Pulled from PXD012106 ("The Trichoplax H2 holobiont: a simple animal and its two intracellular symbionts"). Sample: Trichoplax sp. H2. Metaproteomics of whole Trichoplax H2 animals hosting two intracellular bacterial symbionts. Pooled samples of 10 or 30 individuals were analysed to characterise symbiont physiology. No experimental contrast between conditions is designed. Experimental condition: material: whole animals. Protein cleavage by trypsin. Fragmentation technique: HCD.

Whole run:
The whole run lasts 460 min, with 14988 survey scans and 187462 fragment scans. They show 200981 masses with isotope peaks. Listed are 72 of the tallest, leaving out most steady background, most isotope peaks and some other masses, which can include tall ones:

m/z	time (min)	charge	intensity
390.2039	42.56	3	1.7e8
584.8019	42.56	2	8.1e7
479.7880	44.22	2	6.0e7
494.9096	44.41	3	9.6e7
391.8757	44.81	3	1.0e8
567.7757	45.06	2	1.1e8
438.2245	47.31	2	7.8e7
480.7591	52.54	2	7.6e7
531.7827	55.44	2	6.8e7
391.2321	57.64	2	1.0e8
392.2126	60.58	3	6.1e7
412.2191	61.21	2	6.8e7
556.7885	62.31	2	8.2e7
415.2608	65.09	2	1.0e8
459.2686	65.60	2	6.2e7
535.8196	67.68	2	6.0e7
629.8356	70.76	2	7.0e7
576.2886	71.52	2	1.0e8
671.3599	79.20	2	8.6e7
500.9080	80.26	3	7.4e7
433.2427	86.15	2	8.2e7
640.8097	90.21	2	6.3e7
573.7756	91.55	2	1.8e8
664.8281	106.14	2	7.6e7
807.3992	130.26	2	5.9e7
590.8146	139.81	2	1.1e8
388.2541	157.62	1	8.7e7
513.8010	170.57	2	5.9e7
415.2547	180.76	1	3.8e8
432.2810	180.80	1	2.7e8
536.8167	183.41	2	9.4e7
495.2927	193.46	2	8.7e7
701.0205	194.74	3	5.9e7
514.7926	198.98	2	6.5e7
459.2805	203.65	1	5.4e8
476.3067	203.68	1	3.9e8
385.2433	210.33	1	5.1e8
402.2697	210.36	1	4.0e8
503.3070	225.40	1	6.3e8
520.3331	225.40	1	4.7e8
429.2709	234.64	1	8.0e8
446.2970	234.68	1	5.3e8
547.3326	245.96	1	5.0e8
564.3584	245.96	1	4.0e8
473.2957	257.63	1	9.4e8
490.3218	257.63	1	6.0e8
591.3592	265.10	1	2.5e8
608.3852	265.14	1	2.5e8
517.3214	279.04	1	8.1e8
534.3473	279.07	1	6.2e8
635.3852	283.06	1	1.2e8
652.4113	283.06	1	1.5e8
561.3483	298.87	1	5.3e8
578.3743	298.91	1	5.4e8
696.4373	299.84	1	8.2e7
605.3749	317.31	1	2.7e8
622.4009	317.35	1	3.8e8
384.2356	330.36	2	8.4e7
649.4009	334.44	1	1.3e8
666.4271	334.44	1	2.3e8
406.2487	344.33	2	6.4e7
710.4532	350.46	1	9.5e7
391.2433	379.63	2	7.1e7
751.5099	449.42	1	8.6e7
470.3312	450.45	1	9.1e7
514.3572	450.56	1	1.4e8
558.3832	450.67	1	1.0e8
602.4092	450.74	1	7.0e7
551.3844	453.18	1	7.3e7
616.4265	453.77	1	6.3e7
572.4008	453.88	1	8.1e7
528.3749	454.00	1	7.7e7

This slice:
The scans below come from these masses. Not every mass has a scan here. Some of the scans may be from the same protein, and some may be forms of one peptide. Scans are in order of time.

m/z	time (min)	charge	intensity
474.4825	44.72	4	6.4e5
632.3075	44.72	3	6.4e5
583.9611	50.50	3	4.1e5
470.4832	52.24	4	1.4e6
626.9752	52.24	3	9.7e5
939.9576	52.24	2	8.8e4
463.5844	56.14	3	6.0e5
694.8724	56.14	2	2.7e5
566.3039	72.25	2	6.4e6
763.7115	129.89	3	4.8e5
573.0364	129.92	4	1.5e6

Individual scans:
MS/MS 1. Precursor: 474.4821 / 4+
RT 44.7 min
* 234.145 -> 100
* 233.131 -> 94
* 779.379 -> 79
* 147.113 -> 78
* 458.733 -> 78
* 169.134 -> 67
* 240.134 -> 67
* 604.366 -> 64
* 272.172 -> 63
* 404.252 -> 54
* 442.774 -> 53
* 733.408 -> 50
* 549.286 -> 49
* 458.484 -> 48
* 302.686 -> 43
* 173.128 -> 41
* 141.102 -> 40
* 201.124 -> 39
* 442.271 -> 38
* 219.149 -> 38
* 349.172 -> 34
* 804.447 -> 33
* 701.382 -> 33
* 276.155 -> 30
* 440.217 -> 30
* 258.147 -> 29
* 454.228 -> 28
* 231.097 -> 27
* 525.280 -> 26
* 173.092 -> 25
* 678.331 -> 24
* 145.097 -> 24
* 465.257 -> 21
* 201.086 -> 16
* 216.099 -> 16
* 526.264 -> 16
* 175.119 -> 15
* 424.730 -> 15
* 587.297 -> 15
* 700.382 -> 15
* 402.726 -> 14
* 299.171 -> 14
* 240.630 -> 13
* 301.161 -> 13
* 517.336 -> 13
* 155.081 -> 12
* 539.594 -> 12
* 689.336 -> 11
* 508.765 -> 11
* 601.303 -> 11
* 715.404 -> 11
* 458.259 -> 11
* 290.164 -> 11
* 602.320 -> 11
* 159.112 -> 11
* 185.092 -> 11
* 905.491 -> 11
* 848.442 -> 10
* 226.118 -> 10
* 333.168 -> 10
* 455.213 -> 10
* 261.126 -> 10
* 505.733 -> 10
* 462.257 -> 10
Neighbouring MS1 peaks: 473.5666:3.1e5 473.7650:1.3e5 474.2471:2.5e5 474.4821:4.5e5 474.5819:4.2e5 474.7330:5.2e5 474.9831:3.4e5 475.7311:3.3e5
Likeliest peptide: M(ox)LENKDNETAESIKEK
Assignment confidence: 0.99
Also possible: none close
From: Uncharacterized protein (TRIADDRAFT_64372, B3SBY2, Trichoplax adhaerens)
Assigned peaks: a(2) (233.13), y(1) (147.11), prec-CH4SO⁴⁺ M+1 (458.73), y(5) (604.37), y(3) (404.25), y(6) (733.41), prec-CH4SO⁴⁺ (458.48), y(5)²⁺ (302.69), y(7) (804.45), y(2) (276.16), b(4)-CH4SO (440.22), y(2)-H2O (258.15), y(7)²⁺ (402.73), y(4) (517.34), y(9)-H2O²⁺ (508.77), y(6)-H2O (715.40), int ESIK (458.26), y(8) (905.49), b(2) (261.13)

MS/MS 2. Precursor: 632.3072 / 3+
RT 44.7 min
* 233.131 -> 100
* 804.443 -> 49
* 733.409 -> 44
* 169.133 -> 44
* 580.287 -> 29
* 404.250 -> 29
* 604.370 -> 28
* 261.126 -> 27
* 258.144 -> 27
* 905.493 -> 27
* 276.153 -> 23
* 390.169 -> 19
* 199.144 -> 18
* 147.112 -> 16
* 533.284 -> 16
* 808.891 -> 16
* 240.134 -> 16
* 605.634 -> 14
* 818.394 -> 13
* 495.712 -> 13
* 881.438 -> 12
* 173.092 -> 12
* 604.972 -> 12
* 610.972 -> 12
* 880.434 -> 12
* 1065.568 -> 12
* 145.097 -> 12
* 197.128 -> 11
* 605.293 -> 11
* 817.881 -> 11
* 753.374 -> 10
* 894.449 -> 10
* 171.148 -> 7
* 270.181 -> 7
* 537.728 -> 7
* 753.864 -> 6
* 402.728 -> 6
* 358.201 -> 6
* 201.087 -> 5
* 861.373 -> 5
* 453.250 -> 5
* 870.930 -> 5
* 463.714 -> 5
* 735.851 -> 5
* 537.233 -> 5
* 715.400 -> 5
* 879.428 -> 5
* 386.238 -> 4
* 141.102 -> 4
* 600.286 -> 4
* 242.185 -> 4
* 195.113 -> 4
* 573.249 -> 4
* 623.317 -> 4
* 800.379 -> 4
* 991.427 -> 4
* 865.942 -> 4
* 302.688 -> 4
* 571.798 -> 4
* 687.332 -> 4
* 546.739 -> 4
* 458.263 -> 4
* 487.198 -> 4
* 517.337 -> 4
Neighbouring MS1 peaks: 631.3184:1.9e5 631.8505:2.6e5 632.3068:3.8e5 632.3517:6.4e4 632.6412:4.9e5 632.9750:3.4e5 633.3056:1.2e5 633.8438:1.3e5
Same neutral mass as scan 1, in a different charge state and at about the same time. Shared peaks include scan 1's y(3), y(4), y(5), y(5)²⁺, y(6), y(7), y(7)²⁺ and y(8).
Likeliest peptide: M(ox)LENKDNETAESIKEK
Assignment confidence: 0.99
Also possible: none close
From: Uncharacterized protein (TRIADDRAFT_64372, B3SBY2, Trichoplax adhaerens)
Assigned peaks: a(2) (233.13), y(7) (804.44), y(6) (733.41), y(3) (404.25), y(5) (604.37), b(2) (261.13), y(2)-H2O (258.14), y(8) (905.49), y(2) (276.15), b(3) (390.17), y(1) (147.11), y(14)-H2O²⁺ (808.89), b(8)²⁺ (495.71), int TA (173.09), prec-CH4SO³⁺ (610.97), int TA-CO (145.10), b(2)-CH4SO (197.13), y(13)²⁺ (753.37), b(9)-NH3²⁺ (537.73), y(7)²⁺ (402.73), y(6)-H2O²⁺ (358.20), int AE (201.09), b(7) (861.37), y(8)²⁺ (453.25), b(9)-H2O²⁺ (537.23), y(6)-H2O (715.40), y(3)-H2O (386.24), int IK (242.19), b(10)-NH3²⁺ (573.25), y(5)²⁺ (302.69), int ESIK (458.26), b(8)-NH3²⁺ (487.20), y(4) (517.34)

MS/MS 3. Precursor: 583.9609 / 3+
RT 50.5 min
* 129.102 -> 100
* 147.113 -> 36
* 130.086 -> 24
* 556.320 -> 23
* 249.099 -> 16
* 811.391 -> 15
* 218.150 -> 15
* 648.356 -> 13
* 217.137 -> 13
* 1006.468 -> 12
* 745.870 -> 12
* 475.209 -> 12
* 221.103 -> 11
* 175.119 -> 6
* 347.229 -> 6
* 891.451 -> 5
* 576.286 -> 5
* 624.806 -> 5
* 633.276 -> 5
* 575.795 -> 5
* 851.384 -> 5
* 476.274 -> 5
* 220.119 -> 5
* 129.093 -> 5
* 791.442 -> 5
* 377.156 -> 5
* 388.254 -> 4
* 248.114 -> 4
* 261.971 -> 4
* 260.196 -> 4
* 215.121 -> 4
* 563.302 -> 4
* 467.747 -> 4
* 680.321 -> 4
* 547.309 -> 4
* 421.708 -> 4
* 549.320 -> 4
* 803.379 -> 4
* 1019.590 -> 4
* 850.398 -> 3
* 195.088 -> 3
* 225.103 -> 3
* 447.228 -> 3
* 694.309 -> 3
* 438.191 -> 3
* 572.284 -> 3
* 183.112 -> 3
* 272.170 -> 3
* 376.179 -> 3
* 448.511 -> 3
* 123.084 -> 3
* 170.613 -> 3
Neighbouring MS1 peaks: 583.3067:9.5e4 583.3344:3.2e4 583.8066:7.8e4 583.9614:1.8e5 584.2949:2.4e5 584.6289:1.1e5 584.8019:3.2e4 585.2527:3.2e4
Likeliest peptide: KMLENKDNETAESIK
Assignment confidence: 0.99
Also possible: none close
From: Uncharacterized protein (TRIADDRAFT_64372, B3SBY2, Trichoplax adhaerens)
Assigned peaks: y(1)-H2O (129.10), y(1) (147.11), y(1)-NH3 (130.09), y(14)²⁺ (811.39), y(6) (648.36), y(9) (1006.47), y(13)²⁺ (745.87), y(3) (347.23), y(11)²⁺ (624.81), y(4) (476.27), y(2) (260.20), y(12)-H2O²⁺ (680.32), y(5) (547.31), b(7)-NH3²⁺ (421.71)

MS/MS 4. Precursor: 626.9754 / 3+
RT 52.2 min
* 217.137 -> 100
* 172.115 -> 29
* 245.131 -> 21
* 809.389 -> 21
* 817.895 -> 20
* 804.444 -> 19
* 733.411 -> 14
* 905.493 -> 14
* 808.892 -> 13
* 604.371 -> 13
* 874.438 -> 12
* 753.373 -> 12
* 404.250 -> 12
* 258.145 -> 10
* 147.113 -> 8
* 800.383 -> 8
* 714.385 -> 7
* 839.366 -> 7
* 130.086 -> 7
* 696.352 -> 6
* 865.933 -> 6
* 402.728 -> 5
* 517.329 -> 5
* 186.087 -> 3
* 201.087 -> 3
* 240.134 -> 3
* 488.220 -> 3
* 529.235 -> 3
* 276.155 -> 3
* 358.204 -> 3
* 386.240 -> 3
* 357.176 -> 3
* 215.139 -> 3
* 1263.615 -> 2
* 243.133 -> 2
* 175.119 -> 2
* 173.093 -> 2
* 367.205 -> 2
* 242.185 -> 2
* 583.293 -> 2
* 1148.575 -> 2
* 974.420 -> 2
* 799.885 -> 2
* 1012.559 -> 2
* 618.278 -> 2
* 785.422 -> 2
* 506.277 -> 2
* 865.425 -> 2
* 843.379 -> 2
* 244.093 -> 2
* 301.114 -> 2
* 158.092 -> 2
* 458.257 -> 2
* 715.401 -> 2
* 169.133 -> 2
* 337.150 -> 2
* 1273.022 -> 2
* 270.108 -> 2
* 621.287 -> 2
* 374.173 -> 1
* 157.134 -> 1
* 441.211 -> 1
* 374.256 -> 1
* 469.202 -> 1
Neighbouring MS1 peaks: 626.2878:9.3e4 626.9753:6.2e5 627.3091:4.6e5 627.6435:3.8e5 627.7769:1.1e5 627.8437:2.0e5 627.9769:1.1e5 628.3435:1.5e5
Compared with scan 1, this peptide measures about 15.99 Da lighter. Recurring here: that scan's y(2), y(3), y(4), y(5), y(6), y(7), y(7)²⁺ and y(8). Shifted by that mass: scan 1's b(2) to 245.13.
Likeliest peptide: MLENKDNETAESIKEK
Assignment confidence: 0.99
Also possible: none close
From: Uncharacterized protein (TRIADDRAFT_64372, B3SBY2, Trichoplax adhaerens)
Assigned peaks: a(2) (217.14), b(2) (245.13), y(14)-NH3²⁺ (809.39), y(14)²⁺ (817.90), y(7) (804.44), y(6) (733.41), y(8) (905.49), y(14)-H2O²⁺ (808.89), y(5) (604.37), y(15)²⁺ (874.44), y(13)²⁺ (753.37), y(3) (404.25), y(2)-H2O (258.15), y(1) (147.11), y(1)-NH3 (130.09), y(12)²⁺ (696.35), y(15)-NH3²⁺ (865.93), y(7)²⁺ (402.73), y(4) (517.33), int AE (201.09), b(4) (488.22), b(9)-H2O²⁺ (529.24), y(2) (276.16), y(6)-H2O²⁺ (358.20), y(3)-H2O (386.24), int LEN (357.18), int LE-CO (215.14), y(11) (1263.62), int LE (243.13), int TA (173.09), y(6)²⁺ (367.21), int IK (242.19), y(15)³⁺ (583.29), y(10) (1148.58), b(8) (974.42), y(15)-H2O²⁺ (865.43), int EN (244.09), int ESIK (458.26), y(6)-H2O (715.40), b(3) (374.17)

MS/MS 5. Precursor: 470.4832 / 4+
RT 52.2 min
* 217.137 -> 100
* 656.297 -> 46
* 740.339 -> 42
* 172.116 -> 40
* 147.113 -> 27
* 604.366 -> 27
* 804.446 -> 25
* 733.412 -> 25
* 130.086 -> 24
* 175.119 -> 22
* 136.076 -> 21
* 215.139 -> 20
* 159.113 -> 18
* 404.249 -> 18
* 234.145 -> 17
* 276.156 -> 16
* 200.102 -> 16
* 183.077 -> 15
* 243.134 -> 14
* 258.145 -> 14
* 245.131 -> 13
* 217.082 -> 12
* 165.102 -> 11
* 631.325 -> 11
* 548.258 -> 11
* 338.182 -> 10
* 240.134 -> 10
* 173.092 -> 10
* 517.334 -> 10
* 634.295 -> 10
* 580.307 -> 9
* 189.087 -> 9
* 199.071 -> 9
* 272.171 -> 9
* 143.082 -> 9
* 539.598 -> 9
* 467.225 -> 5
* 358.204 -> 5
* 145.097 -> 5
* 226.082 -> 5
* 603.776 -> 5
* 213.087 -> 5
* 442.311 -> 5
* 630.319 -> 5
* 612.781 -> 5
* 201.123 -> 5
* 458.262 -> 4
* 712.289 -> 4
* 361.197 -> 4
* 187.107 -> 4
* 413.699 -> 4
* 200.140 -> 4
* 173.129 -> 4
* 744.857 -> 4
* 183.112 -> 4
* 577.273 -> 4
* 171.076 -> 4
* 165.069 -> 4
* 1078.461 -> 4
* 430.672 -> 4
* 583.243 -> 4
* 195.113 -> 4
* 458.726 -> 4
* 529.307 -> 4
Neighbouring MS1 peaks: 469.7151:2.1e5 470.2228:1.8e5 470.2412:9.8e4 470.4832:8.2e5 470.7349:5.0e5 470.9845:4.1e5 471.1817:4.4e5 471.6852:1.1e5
Same neutral mass as scan 4, in a different charge state and at about the same time. Shared peaks include that scan's b(2), y(1), y(2), y(3), y(4), y(5), y(6) and y(7).
Likeliest peptide: MLENKDNETAESIKEK
Assignment confidence: 0.99
Also possible: none close
From: Uncharacterized protein (TRIADDRAFT_64372, B3SBY2, Trichoplax adhaerens)
Assigned peaks: a(2) (217.14), y(1) (147.11), y(5) (604.37), y(7) (804.45), y(6) (733.41), y(1)-NH3 (130.09), y(3) (404.25), y(2) (276.16), y(2)-H2O (258.15), b(2) (245.13), y(4) (517.33), y(6)-H2O²⁺ (358.20), int ESIK (458.26), y(13)-NH3²⁺ (744.86)

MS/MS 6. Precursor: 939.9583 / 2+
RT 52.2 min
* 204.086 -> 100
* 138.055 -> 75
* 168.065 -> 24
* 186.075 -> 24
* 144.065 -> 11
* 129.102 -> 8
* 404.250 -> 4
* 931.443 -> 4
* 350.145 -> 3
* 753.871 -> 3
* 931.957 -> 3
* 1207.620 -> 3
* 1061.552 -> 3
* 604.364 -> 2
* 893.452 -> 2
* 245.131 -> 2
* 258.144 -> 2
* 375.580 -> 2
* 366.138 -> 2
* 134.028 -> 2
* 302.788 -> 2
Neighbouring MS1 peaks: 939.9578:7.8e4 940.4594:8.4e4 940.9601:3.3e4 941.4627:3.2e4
Same neutral mass as scan 5, at another charge and at about the same time. The peaks in common include scan 5's b(2), y(3) and y(5).
Likeliest peptide: MLENKDNETAESIKEK
Assignment confidence: 0.60
Also possible: none close
From: Uncharacterized protein (TRIADDRAFT_64372, B3SBY2, Trichoplax adhaerens), if the peptide is right
Assigned peaks: y(1)-H2O (129.10), y(3) (404.25), prec-NH3²⁺ (931.44), y(5) (604.36), b(2) (245.13), y(2)-H2O (258.14)

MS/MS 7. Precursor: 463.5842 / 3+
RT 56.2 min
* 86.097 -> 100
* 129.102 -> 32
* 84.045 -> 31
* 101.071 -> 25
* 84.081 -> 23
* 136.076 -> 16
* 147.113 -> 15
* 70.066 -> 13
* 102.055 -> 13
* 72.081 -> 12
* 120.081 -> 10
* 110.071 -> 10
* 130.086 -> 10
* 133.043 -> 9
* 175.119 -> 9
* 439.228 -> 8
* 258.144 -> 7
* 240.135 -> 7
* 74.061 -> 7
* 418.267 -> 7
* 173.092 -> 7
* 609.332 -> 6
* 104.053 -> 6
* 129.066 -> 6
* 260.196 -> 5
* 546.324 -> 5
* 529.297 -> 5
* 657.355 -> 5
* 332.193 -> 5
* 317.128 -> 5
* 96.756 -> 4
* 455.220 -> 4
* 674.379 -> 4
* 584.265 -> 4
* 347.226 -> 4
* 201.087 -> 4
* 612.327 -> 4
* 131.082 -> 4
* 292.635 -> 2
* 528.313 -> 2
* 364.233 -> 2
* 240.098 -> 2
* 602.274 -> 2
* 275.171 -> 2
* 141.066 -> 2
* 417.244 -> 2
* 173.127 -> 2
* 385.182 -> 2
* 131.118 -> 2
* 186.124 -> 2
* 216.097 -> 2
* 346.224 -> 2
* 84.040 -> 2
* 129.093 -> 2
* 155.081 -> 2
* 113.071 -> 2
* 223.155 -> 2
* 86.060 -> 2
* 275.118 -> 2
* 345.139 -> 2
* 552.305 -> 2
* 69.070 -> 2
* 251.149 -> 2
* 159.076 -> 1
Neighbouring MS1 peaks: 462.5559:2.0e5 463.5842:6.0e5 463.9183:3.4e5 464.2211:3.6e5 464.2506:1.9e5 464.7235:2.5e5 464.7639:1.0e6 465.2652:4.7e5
Likeliest peptide: EKTNELQQASLK
Assignment confidence: 0.99
Also possible: none close
From: Uncharacterized protein (TRIADDRAFT_64372, B3SBY2, Trichoplax adhaerens)
Assigned peaks: imm(L/I) (86.10), y(1)-H2O (129.10), imm(E-H2O) (84.05), imm(Q) (101.07), imm(K-NH3) (84.08), y(1) (147.11), a(1) (102.06), y(1)-NH3 (130.09), b(2) (258.14), b(2)-H2O (240.14), y(1)²⁺ (74.06), y(4) (418.27), y(2) (260.20), y(5) (546.32), y(5)-NH3 (529.30), y(6)-NH3 (657.36), b(4)-H2O (455.22), y(6) (674.38), b(5)-H2O (584.27), y(3) (347.23), int AS-CO (131.08), b(5)-H2O²⁺ (292.64), y(5)-H2O (528.31), b(5) (602.27), int AS-H2O (141.07), int TN (216.10), int TNE (345.14), int AS (159.08)

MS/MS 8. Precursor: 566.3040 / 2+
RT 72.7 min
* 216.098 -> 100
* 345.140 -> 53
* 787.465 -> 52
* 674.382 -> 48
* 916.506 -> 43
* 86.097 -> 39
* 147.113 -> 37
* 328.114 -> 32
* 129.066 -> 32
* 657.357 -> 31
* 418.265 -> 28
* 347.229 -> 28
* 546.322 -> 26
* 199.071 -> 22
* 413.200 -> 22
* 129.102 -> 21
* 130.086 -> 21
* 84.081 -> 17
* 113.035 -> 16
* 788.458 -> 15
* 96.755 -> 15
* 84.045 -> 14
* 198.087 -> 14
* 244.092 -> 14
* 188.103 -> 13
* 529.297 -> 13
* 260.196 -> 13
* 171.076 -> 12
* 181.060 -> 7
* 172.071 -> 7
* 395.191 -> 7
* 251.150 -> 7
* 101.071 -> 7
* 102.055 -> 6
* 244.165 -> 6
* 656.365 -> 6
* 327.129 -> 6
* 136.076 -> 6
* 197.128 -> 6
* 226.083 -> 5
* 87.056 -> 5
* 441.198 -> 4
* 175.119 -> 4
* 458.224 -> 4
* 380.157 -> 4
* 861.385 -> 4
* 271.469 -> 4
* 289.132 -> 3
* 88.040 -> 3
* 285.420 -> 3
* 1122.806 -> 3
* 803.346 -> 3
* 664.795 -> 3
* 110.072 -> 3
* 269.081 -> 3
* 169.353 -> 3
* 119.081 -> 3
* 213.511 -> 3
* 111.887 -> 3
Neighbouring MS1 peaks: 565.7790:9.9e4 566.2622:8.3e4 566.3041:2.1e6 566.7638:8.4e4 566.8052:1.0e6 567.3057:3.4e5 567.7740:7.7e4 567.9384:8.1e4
Compared with scan 7, the neutral mass is about 257.14 Da lighter. The peaks in common include scan 7's y(1), y(2), y(3), y(4), y(5) and y(6). Moved by the same mass: that scan's b(5) to 345.14 (b(3) here).
Likeliest peptide: TNELQQASLK
Assignment confidence: 0.99
Also possible: none close
From: Uncharacterized protein (TRIADDRAFT_64372, B3SBY2, Trichoplax adhaerens)
Assigned peaks: b(2) (216.10), b(3) (345.14), y(7) (787.47), y(6) (674.38), y(8) (916.51), imm(L/I) (86.10), y(1) (147.11), b(3)-NH3 (328.11), y(6)-NH3 (657.36), y(4) (418.27), y(3) (347.23), y(5) (546.32), b(2)-NH3 (199.07), y(1)-H2O (129.10), y(1)-NH3 (130.09), imm(K-NH3) (84.08), imm(E-H2O) (84.05), b(2)-H2O (198.09), int NE (244.09), a(2) (188.10), y(5)-NH3 (529.30), y(2) (260.20), imm(Q) (101.07), imm(E) (102.06), y(6)-H2O (656.37), b(3)-H2O (327.13), int NE-H2O (226.08), imm(N) (87.06), b(4)-NH3 (441.20), b(4) (458.22)

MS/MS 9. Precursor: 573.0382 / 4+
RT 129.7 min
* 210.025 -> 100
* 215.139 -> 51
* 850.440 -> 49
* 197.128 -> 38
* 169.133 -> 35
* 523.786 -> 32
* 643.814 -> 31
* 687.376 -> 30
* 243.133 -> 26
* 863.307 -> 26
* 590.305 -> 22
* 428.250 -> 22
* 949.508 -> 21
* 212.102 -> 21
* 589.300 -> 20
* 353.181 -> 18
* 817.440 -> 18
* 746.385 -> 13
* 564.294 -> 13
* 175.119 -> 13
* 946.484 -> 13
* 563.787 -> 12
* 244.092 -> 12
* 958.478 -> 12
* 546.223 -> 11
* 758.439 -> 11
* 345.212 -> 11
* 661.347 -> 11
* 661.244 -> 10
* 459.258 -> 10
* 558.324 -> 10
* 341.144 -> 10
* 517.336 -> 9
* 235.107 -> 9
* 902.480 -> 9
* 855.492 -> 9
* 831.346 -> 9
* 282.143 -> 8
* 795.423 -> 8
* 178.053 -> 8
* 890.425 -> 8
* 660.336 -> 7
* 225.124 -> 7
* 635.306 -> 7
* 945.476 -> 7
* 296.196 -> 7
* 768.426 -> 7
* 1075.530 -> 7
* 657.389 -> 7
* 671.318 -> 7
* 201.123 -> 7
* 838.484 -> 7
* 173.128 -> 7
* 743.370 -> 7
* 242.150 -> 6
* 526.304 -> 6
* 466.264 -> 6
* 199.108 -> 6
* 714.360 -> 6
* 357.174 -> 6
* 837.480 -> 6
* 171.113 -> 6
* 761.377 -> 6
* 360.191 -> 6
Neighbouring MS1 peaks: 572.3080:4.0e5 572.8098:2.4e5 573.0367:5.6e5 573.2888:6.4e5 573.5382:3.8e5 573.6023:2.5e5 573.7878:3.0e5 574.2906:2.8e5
Likeliest peptide: IEEFKDQLPNEEANDLKEK
Assignment confidence: 0.90
Also possible: none close
From: Uncharacterized protein (TRIADDRAFT_64372, B3SBY2, Trichoplax adhaerens)
Assigned peaks: a(2) (215.14), y(11)²⁺ (643.81), b(2) (243.13), y(7) (817.44), y(8) (946.48), y(4) (517.34), b(7) (890.43), b(2)-H2O (225.12), y(11)-NH3²⁺ (635.31), y(9) (1075.53)
Likely also present: VPVYSLTNPR (2+), giving y(1) (175.12), b(2) (197.13), b(3) (296.20), b(4) (459.26), y(6) (687.38), y(7) (850.44), y(8) (949.51)

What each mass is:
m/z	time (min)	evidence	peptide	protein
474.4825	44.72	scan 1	M(ox)LENKDNETAESIKEK	Uncharacterized protein (B3SBY2)
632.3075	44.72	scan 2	M(ox)LENKDNETAESIKEK	Uncharacterized protein (B3SBY2)
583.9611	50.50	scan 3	KMLENKDNETAESIK	Uncharacterized protein (B3SBY2)
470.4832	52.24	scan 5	MLENKDNETAESIKEK	Uncharacterized protein (B3SBY2)
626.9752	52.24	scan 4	MLENKDNETAESIKEK	Uncharacterized protein (B3SBY2)
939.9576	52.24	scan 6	MLENKDNETAESIKEK (uncertain)	Uncharacterized protein (B3SBY2), if the peptide is right
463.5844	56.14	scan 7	EKTNELQQASLK	Uncharacterized protein (B3SBY2)
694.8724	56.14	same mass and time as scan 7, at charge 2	EKTNELQQASLK	Uncharacterized protein (B3SBY2)
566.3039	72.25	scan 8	TNELQQASLK	Uncharacterized protein (B3SBY2)
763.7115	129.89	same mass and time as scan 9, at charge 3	IEEFKDQLPNEEANDLKEK	Uncharacterized protein (B3SBY2)
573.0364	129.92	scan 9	IEEFKDQLPNEEANDLKEK	Uncharacterized protein (B3SBY2)

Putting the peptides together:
- Scans 1, 2, 3, 4, 5, 7, 8 and 9: 5 peptides of Uncharacterized protein (TRIADDRAFT_64372, B3SBY2, Trichoplax adhaerens). These scans cover residues 524-542 and 548-574 of its 603 residues. Scan 6 may belong here too.